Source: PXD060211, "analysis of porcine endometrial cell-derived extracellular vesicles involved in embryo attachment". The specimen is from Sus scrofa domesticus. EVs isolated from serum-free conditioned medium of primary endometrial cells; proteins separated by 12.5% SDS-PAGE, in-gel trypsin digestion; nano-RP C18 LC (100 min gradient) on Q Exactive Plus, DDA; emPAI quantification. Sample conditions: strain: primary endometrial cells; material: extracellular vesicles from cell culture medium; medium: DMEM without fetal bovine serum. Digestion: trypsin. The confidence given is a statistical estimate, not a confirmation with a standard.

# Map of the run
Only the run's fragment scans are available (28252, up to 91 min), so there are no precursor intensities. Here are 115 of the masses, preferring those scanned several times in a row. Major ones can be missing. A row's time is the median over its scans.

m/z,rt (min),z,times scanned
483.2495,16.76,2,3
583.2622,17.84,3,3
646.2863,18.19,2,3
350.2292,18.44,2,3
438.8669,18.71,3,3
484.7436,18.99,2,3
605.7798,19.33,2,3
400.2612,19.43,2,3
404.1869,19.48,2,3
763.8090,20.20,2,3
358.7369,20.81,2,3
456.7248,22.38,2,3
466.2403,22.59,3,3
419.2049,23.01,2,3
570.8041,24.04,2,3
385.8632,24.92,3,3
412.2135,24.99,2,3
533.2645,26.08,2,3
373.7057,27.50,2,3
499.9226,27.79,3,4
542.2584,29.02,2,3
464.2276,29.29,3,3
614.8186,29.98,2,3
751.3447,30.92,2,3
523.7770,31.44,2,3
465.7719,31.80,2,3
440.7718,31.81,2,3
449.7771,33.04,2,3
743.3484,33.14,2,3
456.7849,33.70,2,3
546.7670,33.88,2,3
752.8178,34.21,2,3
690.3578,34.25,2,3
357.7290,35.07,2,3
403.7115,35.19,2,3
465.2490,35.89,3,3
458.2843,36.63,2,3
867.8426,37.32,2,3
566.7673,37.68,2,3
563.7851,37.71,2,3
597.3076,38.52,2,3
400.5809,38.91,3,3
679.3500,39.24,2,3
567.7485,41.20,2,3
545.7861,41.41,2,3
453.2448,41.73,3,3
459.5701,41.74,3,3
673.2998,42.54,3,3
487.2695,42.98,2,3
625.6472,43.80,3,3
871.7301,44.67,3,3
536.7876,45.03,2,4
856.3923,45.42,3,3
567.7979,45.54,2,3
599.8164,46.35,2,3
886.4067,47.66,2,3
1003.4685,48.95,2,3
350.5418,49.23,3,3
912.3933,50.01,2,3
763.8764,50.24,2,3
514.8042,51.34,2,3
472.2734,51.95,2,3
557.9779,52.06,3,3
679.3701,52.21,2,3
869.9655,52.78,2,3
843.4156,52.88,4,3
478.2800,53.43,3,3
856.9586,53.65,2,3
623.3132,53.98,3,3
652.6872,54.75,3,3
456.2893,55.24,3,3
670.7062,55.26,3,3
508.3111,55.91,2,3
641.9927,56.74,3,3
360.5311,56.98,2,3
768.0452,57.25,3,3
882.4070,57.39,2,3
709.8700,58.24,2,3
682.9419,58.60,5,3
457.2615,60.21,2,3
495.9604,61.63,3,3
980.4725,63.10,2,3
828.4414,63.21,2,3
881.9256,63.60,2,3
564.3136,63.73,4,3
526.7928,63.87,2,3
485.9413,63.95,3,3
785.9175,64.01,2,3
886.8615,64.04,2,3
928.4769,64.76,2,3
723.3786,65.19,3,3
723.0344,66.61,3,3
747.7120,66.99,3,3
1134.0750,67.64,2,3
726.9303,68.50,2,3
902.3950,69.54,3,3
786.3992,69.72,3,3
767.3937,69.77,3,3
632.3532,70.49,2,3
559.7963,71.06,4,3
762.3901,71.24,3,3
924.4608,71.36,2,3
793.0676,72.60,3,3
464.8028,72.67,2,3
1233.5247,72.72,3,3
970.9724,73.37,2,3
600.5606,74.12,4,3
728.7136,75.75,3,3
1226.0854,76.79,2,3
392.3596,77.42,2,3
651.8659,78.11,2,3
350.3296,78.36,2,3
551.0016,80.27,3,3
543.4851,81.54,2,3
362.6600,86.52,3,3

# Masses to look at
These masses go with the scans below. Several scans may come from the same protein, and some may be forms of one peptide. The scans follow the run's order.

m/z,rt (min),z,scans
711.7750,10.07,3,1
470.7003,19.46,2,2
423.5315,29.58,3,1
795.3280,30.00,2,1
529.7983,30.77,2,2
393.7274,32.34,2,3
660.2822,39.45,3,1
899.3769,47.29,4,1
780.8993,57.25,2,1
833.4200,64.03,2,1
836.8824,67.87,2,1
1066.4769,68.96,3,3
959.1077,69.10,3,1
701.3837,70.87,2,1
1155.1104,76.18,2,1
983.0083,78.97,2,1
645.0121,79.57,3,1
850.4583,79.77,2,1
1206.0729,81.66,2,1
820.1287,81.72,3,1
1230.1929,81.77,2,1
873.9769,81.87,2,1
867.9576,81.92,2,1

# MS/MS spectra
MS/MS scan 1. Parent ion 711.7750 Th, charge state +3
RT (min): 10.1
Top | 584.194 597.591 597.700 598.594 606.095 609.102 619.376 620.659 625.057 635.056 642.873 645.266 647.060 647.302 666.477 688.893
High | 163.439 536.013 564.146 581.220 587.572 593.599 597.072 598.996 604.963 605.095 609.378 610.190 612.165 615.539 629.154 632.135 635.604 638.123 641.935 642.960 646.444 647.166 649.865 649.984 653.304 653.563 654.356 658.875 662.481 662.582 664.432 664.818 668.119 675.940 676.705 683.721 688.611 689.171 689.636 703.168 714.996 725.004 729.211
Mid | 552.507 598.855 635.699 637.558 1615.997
Labelled peaks: no assignments
Proposed sequence: no confident match

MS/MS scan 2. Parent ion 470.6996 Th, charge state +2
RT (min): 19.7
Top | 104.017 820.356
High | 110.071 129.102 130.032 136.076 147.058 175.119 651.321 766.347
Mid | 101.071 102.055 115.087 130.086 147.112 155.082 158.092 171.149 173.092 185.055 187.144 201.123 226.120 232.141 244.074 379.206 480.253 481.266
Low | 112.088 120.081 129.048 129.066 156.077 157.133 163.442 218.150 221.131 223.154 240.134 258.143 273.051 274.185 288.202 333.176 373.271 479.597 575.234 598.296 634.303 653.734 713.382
Labelled peaks:
112.088: imm R-NH3
120.081: imm F
147.058: a1
158.092: y1-NH3
175.119: y1
232.141: y2
379.206: y3
480.253: y4
634.303: y6-NH3
651.321: y6
766.347: y7
Proposed sequence: C[+71.0371]DGNTFGR (0.90)
Protein: Mucin 4, cell surface associated (A0A4X1TT25)

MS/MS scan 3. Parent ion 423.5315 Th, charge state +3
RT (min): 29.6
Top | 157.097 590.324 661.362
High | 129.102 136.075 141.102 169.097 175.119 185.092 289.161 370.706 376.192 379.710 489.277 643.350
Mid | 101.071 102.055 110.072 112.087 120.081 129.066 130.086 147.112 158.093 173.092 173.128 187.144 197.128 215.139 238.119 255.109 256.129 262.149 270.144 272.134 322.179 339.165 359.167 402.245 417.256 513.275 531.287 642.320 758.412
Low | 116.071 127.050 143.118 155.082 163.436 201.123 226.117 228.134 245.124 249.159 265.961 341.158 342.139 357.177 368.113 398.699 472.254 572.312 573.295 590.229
Labelled peaks: no assignments
Proposed sequence: not identified

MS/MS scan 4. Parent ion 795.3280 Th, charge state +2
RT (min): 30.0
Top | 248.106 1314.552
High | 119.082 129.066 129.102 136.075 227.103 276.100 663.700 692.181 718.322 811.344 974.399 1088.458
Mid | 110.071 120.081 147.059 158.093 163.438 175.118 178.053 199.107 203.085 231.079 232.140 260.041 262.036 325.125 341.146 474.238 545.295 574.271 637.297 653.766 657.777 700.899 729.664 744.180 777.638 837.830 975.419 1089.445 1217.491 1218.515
Labelled peaks:
136.075: imm Y
158.093: y1-NH3
175.118: y1
199.107: int(PE-CO)
227.103: int(PE)
232.140: y2
248.106: a2
276.100: b2
341.146: int(PEN)
474.238: y4
637.297: y5
657.777: y10++
811.344: y6
974.399: y7
1088.458: y8
1217.491: y9
1314.552: y10
Proposed sequence: TC[+71.0371]PENYC[+71.0371]YNQGR (0.90)
Protein: Mucin 4, cell surface associated (A0A4X1TT25)

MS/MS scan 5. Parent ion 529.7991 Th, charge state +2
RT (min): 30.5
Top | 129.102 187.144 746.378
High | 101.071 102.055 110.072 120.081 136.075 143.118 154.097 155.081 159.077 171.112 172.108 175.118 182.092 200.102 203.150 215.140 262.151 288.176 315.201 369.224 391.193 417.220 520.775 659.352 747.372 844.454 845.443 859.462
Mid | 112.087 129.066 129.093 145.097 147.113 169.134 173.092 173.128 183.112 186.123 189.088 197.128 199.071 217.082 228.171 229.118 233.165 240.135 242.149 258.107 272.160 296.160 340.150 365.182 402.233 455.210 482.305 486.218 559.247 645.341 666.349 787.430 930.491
Labelled peaks:
129.102: y1-H2O
147.113: y1
187.144: a2
197.128: b2-H2O
215.140: b2
272.160: b3
315.201: y3
402.233: y4
787.430: y8
844.454: y9
Proposed sequence: TLGSANLSPAK (0.90)
Protein: Angiotensin-converting enzyme (ACE, F1RRW5)

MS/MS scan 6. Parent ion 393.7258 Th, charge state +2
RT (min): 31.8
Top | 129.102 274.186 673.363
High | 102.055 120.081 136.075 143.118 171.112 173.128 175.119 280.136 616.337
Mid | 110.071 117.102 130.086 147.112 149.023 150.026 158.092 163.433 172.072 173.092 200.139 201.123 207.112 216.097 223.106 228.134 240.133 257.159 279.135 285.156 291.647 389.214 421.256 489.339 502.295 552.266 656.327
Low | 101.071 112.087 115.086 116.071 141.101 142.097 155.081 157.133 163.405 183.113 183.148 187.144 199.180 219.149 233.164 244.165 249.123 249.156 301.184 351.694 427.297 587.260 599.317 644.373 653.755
Labelled peaks:
112.087: imm R-NH3
143.118: a2
158.092: y1-NH3
171.112: b2
172.072: int(GN)
175.119: y1
200.139: int(NL-CO)
228.134: int(NL)
257.159: a3
274.186: y2
285.156: b3
389.214: y3
502.295: y4
599.317: y5-NH3
616.337: y5
673.363: y6
Proposed sequence: LGNLDVR (0.99)
Protein: Mucin 4, cell surface associated (A0A4X1TT25)

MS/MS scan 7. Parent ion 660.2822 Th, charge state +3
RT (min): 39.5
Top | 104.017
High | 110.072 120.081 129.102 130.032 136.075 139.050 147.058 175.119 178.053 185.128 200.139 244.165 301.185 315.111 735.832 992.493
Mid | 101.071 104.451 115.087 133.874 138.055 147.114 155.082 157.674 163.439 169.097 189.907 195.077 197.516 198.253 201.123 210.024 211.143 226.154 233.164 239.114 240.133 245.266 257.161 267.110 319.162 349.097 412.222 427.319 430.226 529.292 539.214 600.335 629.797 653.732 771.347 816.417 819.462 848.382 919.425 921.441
Labelled peaks: no assignments
Proposed sequence: unassigned

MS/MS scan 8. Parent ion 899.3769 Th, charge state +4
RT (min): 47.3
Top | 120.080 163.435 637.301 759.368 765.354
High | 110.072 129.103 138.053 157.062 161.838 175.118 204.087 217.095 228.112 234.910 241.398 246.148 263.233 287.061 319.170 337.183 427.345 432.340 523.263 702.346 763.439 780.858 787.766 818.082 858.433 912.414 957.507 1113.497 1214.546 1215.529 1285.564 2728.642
Labelled peaks: no assignments
Proposed sequence: not identified

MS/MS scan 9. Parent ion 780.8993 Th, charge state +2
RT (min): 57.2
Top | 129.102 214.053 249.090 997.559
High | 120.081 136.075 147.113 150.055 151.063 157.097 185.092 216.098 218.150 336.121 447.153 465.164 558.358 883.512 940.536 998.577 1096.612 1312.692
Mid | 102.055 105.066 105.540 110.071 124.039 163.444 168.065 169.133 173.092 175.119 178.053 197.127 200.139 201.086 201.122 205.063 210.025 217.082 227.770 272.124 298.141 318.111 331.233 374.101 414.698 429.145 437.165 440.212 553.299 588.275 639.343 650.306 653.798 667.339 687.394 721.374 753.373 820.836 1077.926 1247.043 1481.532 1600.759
Labelled peaks:
102.055: imm E
129.102: y1-H2O
147.113: y1
185.092: b2-CH4SO
200.139: y2-H2O
201.122: y2-NH3
218.150: y2
249.090: b2
272.124: b3-CH4SO
318.111: b3-H2O
331.233: y3
336.121: b3
437.165: a4
440.212: int(PVEN)
447.153: b4-H2O
465.164: b4
553.299: int(PVENL)
558.358: y5
687.394: y6
721.374: y14-H2O++
883.512: y8
940.536: y9
997.559: y10
1312.692: y13
Proposed sequence: TM(ox)SEVGGPVENLIAK (0.99)
Protein: Cathepsin D (A0A480M5F4)

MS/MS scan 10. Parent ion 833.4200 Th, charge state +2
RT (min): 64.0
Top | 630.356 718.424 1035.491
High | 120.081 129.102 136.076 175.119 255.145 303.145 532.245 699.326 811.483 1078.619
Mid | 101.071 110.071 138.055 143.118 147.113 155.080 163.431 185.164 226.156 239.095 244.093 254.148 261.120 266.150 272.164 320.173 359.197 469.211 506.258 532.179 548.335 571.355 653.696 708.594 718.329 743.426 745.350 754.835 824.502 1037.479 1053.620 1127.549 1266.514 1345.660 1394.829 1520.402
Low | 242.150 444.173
Labelled peaks:
101.071: imm Q
120.081: imm F
136.076: imm Y
175.119: y1
244.093: int(DQ)
303.145: b2-NH3
320.173: b2
532.245: b4
630.356: y6
1035.491: b8
1345.660: y12
Proposed sequence: YRPDQFLDPTSGLR picked at isotope +1 (0.50)
Protein: Mucin 4, cell surface associated (A0A4X1TT25), if the peptide is right

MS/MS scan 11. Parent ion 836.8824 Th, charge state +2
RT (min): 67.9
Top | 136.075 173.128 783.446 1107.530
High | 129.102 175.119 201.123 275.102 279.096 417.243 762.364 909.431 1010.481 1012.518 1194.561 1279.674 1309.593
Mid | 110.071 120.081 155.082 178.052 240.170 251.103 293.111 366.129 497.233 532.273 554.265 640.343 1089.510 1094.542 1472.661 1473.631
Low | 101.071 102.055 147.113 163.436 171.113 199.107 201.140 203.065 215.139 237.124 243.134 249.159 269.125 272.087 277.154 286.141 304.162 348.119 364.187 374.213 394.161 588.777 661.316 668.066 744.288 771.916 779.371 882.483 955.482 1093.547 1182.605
Labelled peaks:
102.055: imm E
120.081: imm F
136.075: imm Y
171.113: int(PT-CO)
173.128: a2
175.119: y1
199.107: int(PT)
201.123: b2
203.065: int(DS)
215.139: int(LE-CO)
243.134: int(LE)
249.159: int(LY-CO)
251.103: int(YD-CO)
277.154: int(LY)
279.096: int(YD)
286.141: int(SPT)
304.162: y2
348.119: int(YDS-H2O)
364.187: b3
366.129: int(YDS)
417.243: y3
497.233: y8-NH3++
532.273: y4
554.265: y9++
588.777: y10-H2O++
661.316: y5
762.364: y6
909.431: y7
1010.481: y8
1089.510: y9-H2O
1107.530: y9
1194.561: y10
1309.593: y11
1472.661: y12
Proposed sequence: SLYDSPTFTEDLER (0.90)
Protein: Angiotensin-converting enzyme (ACE, F1RRW5)

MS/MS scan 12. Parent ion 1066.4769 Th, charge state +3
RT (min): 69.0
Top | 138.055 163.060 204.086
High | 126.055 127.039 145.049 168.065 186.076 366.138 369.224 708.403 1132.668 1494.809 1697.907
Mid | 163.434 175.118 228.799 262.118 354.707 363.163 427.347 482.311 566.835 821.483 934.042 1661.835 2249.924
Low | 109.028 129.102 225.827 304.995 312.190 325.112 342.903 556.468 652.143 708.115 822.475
Labelled peaks:
138.055: HexNAc fragment
168.065: HexNAc-2H2O
175.118: y1
186.076: HexNAc-H2O
204.086: HexNAc
262.118: b2
312.190: int(PTI)
354.707: y6++
363.163: b3
366.138: HexHexNAc
369.224: y3
482.311: y4
566.835: y10++
708.403: y6
821.483: y7
1132.668: y10
1494.809: Y0
1697.907: Y1
Proposed sequence: N(HexNAc2Hex8)FTPTILPELPPR (0.90)
Protein: Mucin 4, cell surface associated (A0A4X1TT25)

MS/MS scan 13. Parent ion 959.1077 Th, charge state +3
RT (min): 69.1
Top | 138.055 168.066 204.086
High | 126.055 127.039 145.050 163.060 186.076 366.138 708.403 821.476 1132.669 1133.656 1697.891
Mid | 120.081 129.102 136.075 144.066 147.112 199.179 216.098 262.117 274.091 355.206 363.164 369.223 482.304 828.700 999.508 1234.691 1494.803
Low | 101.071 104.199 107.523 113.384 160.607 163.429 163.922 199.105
Labelled peaks:
120.081: imm F
138.055: HexNAc fragment
144.066: HexNAc fragment
168.066: HexNAc-2H2O
186.076: HexNAc-H2O
199.105: int(TP)
204.086: HexNAc
262.117: b2
363.164: b3
366.138: HexHexNAc
369.223: y3
482.304: y4
708.403: y6
821.476: y7
1132.669: y10
1494.803: Y0
1697.891: Y1
Proposed sequence: N(HexNAc2Hex6)FTPTILPELPPR picked at isotope +2 (0.90)
Protein: Mucin 4, cell surface associated (A0A4X1TT25)

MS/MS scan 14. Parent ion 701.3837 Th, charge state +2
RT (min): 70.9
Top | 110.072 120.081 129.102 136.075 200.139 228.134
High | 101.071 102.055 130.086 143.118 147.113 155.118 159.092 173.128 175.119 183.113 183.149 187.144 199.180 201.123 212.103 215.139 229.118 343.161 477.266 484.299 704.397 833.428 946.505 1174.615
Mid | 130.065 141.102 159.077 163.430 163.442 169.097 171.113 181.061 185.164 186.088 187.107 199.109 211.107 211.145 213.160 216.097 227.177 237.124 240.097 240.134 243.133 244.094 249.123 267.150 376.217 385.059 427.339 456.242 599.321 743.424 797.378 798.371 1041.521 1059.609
Labelled peaks:
102.055: imm E
129.102: y1-H2O
130.086: y1-NH3
147.113: y1
200.139: a2
201.123: y2-NH3
211.107: b2-NH3
228.134: b2
343.161: b3
376.217: y4
456.242: b4
477.266: y5
704.397: y8
833.428: y9
946.505: y10
1059.609: y11
1174.615: y12
Proposed sequence: NLDLLEGAVTSAAK (0.99)
Protein: Pantetheinase (VNN1, Q9BDJ5)

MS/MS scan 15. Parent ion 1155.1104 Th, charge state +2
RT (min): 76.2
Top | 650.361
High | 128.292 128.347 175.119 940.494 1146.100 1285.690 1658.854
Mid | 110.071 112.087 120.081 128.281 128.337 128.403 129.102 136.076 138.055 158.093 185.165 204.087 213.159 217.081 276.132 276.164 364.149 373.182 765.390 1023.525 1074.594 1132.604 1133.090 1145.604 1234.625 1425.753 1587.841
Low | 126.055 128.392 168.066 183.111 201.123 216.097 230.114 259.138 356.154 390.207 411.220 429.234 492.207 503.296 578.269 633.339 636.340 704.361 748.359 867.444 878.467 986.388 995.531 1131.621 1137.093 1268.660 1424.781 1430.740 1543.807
Labelled peaks:
112.087: imm R-NH3
120.081: imm F
136.076: imm Y
158.093: y1-NH3
175.119: y1
183.111: int(IS-H2O)
185.165: a2
201.123: int(IS)
213.159: b2
216.097: int(NT)
217.081: int(SE)
259.138: y2-NH3
276.132: int(FQ)
276.164: y2
364.149: int(SEF)
373.182: y3-NH3
390.207: y3
411.220: b4-H2O
429.234: b4
492.207: int(SEFQ)
503.296: y4
633.339: y5-NH3
650.361: y5
704.361: b6
748.359: y6-NH3
765.390: y6
878.467: y7
940.494: y16++
995.531: a8
1023.525: b8
1074.594: y9
1131.621: y10
1145.604: prec-H2O++
1146.100: prec-NH3++
1234.625: b11
1268.660: y12-NH3
1285.690: y12
1430.740: b13
1587.841: y14-NH3
1658.854: b15
Proposed sequence: VISEFQYRPGGPVIDFLNTR picked at isotope +1 (0.99)
Protein: Mucin 4, cell surface associated (A0A4X1TT25)

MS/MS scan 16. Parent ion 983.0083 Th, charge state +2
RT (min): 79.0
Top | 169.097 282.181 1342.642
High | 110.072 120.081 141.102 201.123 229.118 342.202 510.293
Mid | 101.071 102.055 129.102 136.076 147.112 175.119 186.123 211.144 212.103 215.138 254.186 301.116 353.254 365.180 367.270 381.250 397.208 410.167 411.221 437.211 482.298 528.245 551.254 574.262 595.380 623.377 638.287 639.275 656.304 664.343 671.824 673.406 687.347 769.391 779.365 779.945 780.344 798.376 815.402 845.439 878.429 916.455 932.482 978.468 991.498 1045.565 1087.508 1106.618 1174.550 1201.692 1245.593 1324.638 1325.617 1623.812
Labelled peaks:
101.071: imm Q
102.055: imm E
120.081: imm F
129.102: y1-H2O
136.076: imm Y
141.102: int(PA-CO)
147.112: y1
169.097: int(PA)
201.123: a2
211.144: int(LP)
229.118: b2
282.181: int(LPA)
342.202: b3
365.180: y2
411.221: int(ELPA)
482.298: a5
510.293: b5
528.245: y3
574.262: int(PASGNF)
595.380: a6
623.377: b6
639.275: y4-NH3
656.304: y4
671.824: y11++
769.391: y5
916.455: y6
1174.550: y9
1245.593: y10
1324.638: y11-H2O
1325.617: y11-NH3
1342.642: y11
1623.812: y14
Proposed sequence: VELPAIPASGNFLQYW(diox)K (0.90)
Protein: Mucin 4, cell surface associated (A0A4X1TT25)

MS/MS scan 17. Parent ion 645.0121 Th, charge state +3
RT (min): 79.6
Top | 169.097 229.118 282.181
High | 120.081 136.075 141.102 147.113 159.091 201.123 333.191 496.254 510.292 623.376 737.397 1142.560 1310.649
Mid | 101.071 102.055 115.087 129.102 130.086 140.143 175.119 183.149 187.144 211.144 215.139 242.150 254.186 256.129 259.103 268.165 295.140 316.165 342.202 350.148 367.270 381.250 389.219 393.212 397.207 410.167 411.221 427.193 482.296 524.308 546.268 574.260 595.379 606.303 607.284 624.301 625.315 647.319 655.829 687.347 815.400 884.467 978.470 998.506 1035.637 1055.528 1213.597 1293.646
Compared with scan 16, this peptide measures about 31.99 Da lighter. Recurring here: that scan's b2, b3, b5, b6 and y1. Moved by the same mass: scan 16's y2 to 333.191, y3 to 496.254, y5 to 737.397, y6 to 884.467, y9 to 1142.560.
Labelled peaks:
101.071: imm Q
102.055: imm E
120.081: imm F
129.102: y1-H2O
130.086: y1-NH3
136.075: imm Y
141.102: int(PA-CO)
147.113: y1
159.091: imm W
169.097: int(PA)
183.149: int(LP-CO)
201.123: a2
211.144: int(LP)
229.118: b2
242.150: int(LQ)
256.129: int(PAS)
259.103: int(SGN)
282.181: int(LPA)
316.165: y2-NH3
333.191: y2
342.202: b3
350.148: int(YW)
389.219: int(FLQ)
411.221: int(ELPA)
427.193: int(PASGN)
482.296: a5
496.254: y3
510.292: b5
574.260: int(PASGNF)
595.379: a6
606.303: y4-H2O
607.284: y4-NH3
623.376: b6
647.319: y11-NH3++
655.829: y11++
737.397: y5
884.467: y6
998.506: y7
1055.528: y8
1142.560: y9
1213.597: y10
1310.649: y11
Proposed sequence: VELPAIPASGNFLQYWK (0.99)
Protein: Mucin 4, cell surface associated (A0A4X1TT25)

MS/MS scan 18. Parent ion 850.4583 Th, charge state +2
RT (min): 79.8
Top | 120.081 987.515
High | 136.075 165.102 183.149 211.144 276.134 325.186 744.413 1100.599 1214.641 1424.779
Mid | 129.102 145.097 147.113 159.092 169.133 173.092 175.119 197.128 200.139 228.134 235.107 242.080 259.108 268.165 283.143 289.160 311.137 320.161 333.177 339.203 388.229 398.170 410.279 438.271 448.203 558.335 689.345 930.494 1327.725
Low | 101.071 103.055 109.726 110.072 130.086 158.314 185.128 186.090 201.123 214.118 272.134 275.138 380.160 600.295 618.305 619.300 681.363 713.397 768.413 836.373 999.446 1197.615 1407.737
Labelled peaks:
101.071: imm Q
120.081: imm F
159.092: imm W
175.119: y1
183.149: int(PI-CO)
200.139: int(IN-CO)
211.144: int(PI)
214.118: int(VN)
228.134: int(IN)
259.108: b2-NH3
272.134: y2-NH3
276.134: b2
289.160: y2
325.186: int(PIN)
339.203: int(QPI)
388.229: y3
438.271: int(PINI)
558.335: y5
713.397: b6
744.413: y6
768.413: y13-NH3++
930.494: y7
987.515: y8
1100.599: y9
1197.615: y10-NH3
1214.641: y10
1327.725: y11
1424.779: y12
Proposed sequence: FQPINIGWWGIVNR (0.99)
Protein: Mucin 4, cell surface associated (A0A4X1TT25)

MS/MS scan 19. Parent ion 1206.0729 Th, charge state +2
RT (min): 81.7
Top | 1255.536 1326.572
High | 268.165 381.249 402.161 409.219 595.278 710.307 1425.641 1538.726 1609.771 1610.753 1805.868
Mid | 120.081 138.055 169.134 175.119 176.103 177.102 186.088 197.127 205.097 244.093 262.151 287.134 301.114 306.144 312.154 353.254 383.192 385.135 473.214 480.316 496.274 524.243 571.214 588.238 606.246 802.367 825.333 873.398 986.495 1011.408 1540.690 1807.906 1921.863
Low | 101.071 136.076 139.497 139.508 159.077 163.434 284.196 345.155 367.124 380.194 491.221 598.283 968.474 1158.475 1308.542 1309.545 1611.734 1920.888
Labelled peaks:
101.071: imm Q
120.081: imm F
159.077: int(TG)
169.134: int(PV-CO)
175.119: y1
177.102: a2
186.088: int(GQ)
197.127: int(PV)
205.097: b2
244.093: int(QD)
262.151: y2
268.165: int(PVA)
284.196: int(VAL)
287.134: int(TGQ)
301.114: int(GQD)
306.144: b3
312.154: int(DPV)
345.155: b4-H2O
381.249: int(PVAL)
383.192: int(DPVA)
402.161: int(TGQD)
409.219: y3
473.214: b5-H2O
480.316: int(PVALV)
491.221: b5
524.243: y4
588.238: b6-H2O
595.278: y5
606.246: b6
710.307: y6
802.367: b8
825.333: y7
873.398: b9
968.474: b10-H2O
986.495: b10
1011.408: y8
1158.475: y9
1255.536: y10
1308.542: y11-H2O
1309.545: y11-NH3
1326.572: y11
1425.641: y12
1538.726: y13
1609.771: y14
1805.868: y16
1920.888: y17
Proposed sequence: GFTGQDPVALVAPFWDDADFSR (0.99)
Protein: Mucin 4, cell surface associated (A0A4X1TT25)

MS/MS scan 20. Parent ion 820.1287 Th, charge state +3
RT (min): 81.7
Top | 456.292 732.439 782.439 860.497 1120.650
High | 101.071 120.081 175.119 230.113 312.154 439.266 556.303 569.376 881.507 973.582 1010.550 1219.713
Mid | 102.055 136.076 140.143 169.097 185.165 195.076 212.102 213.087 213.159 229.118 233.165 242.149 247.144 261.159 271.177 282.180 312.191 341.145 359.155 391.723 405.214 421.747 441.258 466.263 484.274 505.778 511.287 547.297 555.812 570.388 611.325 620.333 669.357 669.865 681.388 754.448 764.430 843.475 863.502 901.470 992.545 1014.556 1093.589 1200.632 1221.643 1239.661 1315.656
Labelled peaks:
101.071: imm Q
102.055: imm E
120.081: imm F
136.076: imm Y
169.097: int(PA)
175.119: y1
185.165: int(IV-CO)
212.102: int(TQ-H2O)
213.159: int(IV)
229.118: int(VE)
230.113: int(TQ)
233.165: int(FL-CO)
242.149: int(LQ)
247.144: int(VF)
261.159: int(FL)
271.177: y2-NH3
282.180: int(LPA)
312.191: b3
341.145: int(ETQ-H2O)
359.155: int(ETQ)
405.214: int(LQY)
439.266: y4-NH3
456.292: y4
466.263: b5-H2O
484.274: b5
511.287: int(PLTAQ)
569.376: y5
669.357: b7
732.439: y6
754.448: a8
764.430: b8-H2O
782.439: b8
843.475: y7-NH3
860.497: y7
863.502: b9-H2O
881.507: b9
973.582: y8
992.545: b10-H2O
1010.550: b10
1093.589: b11-H2O
1120.650: y9
1219.713: y10
1221.643: b12-H2O
1239.661: b12
Proposed sequence: TPLTAQGIVETQVFLQYLPAIR (0.98)
Protein: G protein subunit alpha 13 (GNA13, A0A8D1KZL0)

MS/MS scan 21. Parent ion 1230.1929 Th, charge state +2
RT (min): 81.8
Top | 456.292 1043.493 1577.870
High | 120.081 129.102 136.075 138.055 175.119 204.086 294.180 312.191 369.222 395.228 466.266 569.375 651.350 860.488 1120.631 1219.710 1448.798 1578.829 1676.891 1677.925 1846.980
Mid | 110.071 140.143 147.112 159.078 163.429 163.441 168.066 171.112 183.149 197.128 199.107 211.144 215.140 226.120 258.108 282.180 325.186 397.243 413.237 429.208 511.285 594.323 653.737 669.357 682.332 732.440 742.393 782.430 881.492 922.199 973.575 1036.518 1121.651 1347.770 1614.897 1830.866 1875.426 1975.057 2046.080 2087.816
Labelled peaks:
120.081: imm F
136.075: imm Y
171.112: a2
175.119: y1
183.149: int(PL-CO)
197.128: int(LT-H2O)
199.107: b2
211.144: int(PL)
215.140: int(LT)
282.180: int(LPA)
294.180: b3-H2O
312.191: b3
395.228: b4-H2O
413.237: b4
456.292: y4
466.266: b5-H2O
511.285: int(PLTAQ)
569.375: y5
594.323: b6-H2O
651.350: b7-H2O
669.357: b7
732.440: y6
782.430: b8
860.488: y7
881.492: b9
973.575: y8
1120.631: y9
1121.651: y20-H2O++
1219.710: y10
1347.770: y11
1448.798: y12
1577.870: y13
Proposed sequence: TPLTAQGIVETQVFLQYLPAIR picked at isotope +1 (0.99)
Protein: G protein subunit alpha 13 (GNA13, A0A8D1KZL0)

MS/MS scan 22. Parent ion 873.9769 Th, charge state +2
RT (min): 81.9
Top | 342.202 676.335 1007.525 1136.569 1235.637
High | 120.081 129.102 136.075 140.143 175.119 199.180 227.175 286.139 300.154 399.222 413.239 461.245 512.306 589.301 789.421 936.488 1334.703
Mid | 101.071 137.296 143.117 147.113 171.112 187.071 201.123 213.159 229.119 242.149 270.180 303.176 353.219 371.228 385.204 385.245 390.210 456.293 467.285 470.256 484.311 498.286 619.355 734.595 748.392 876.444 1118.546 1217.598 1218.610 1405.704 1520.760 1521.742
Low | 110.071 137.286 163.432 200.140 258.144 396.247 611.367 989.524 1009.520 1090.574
Labelled peaks:
101.071: imm Q
120.081: imm F
143.117: int(AV-CO)
171.112: int(AV)
175.119: y1
187.071: int(DA)
199.180: a2
201.123: int(LS)
227.175: b2
229.119: int(LD)
270.180: int(AVV)
286.139: int(DAV)
300.154: int(LDA)
303.176: y2
342.202: b3
385.204: int(DAVV)
385.245: a4
390.210: y3
399.222: int(LDAV)
413.239: b4
461.245: y4
484.311: a5
512.306: b5
589.301: y5
676.335: y6
789.421: y7
936.488: y8
989.524: y9-H2O
1007.525: y9
1118.546: y10-H2O
1136.569: y10
1218.610: y11-NH3
1235.637: y11
1334.703: y12
1520.760: y14
Proposed sequence: LLDAVVEAFLSQASQR (0.99)
Protein: Mucin 4, cell surface associated (A0A4X1TT25)

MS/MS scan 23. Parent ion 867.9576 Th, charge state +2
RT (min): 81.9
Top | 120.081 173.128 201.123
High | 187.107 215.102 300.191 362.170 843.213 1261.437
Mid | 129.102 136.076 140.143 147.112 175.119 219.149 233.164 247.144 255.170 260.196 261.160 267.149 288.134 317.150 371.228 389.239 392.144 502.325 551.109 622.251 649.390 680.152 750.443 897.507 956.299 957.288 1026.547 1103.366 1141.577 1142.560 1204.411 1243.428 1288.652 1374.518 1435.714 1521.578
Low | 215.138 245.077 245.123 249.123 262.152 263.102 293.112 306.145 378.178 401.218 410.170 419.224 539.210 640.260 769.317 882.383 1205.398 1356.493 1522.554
Labelled peaks:
120.081: imm F
129.102: y1-H2O
147.112: y1
173.128: a2
201.123: b2
219.149: int(VF-CO)
233.164: int(FL-CO)
245.077: int(DE)
247.144: int(VF)
249.123: int(FT)
260.196: y2
261.160: int(FL)
263.102: int(FD)
300.191: b3
371.228: y3-H2O
389.239: y3
392.144: int(FDE)
410.170: int(FFD)
502.325: y4
539.210: int(FFDE)
649.390: y5
750.443: y6
897.507: y7
1026.547: y8
1141.577: y9
1288.652: y10
1435.714: y11
Proposed sequence: SIVFFDEFTFLELK (0.99)
Protein: a variant or close relative of Pantetheinase (VNN1, Q9BDJ5)

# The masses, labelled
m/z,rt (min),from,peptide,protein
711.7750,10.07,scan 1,unassigned,-
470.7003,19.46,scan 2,C[+71.0371]DGNTFGR,"Mucin 4, cell surface associated (A0A4X1TT25)"
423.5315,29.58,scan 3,unassigned,-
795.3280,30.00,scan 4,TC[+71.0371]PENYC[+71.0371]YNQGR,"Mucin 4, cell surface associated (A0A4X1TT25)"
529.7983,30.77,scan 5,TLGSANLSPAK,ACE
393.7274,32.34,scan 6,LGNLDVR,"Mucin 4, cell surface associated (A0A4X1TT25)"
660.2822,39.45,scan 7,unassigned,-
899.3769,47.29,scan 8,unassigned,-
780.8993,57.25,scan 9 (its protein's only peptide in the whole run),TM(ox)SEVGGPVENLIAK,Cathepsin D (A0A480M5F4) (rests on one peptide)
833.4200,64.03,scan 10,YRPDQFLDPTSGLR picked at isotope +1 (uncertain),"Mucin 4, cell surface associated (A0A4X1TT25), if the peptide is right"
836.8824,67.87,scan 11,SLYDSPTFTEDLER,ACE
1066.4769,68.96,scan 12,N(HexNAc2Hex8)FTPTILPELPPR,"Mucin 4, cell surface associated (A0A4X1TT25)"
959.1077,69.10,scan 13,N(HexNAc2Hex6)FTPTILPELPPR picked at isotope +2,"Mucin 4, cell surface associated (A0A4X1TT25)"
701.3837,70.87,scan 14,NLDLLEGAVTSAAK,VNN1
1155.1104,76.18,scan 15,VISEFQYRPGGPVIDFLNTR picked at isotope +1,"Mucin 4, cell surface associated (A0A4X1TT25)"
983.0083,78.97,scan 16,VELPAIPASGNFLQYW(diox)K,"Mucin 4, cell surface associated (A0A4X1TT25)"
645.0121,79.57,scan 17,VELPAIPASGNFLQYWK,"Mucin 4, cell surface associated (A0A4X1TT25)"
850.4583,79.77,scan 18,FQPINIGWWGIVNR,"Mucin 4, cell surface associated (A0A4X1TT25)"
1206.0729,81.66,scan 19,GFTGQDPVALVAPFWDDADFSR,"Mucin 4, cell surface associated (A0A4X1TT25)"
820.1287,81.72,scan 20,TPLTAQGIVETQVFLQYLPAIR,GNA13
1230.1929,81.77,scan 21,TPLTAQGIVETQVFLQYLPAIR picked at isotope +1,GNA13
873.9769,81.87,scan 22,LLDAVVEAFLSQASQR,"Mucin 4, cell surface associated (A0A4X1TT25)"
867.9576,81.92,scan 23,SIVFFDEFTFLELK,a variant or close relative of VNN1

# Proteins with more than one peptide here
- Scans 2, 4, 6, 12, 13, 15, 16, 17, 18, 19 and 22: 9 peptides of Mucin 4, cell surface associated (A0A4X1TT25). These scans cover residues 107-128, 315-328, 783-790, 842-853, 884-896, 921-927 and 938-990 of its 1138 residues. Scan 10 may belong here too.
- Scans 5 and 11: 2 peptides of Angiotensin-converting enzyme (ACE, F1RRW5). These scans cover residues 130-140 and 233-246 of its 1309 residues.
- Scans 14 and 23: 2 peptides of Pantetheinase (VNN1, Q9BDJ5) or of its close relatives.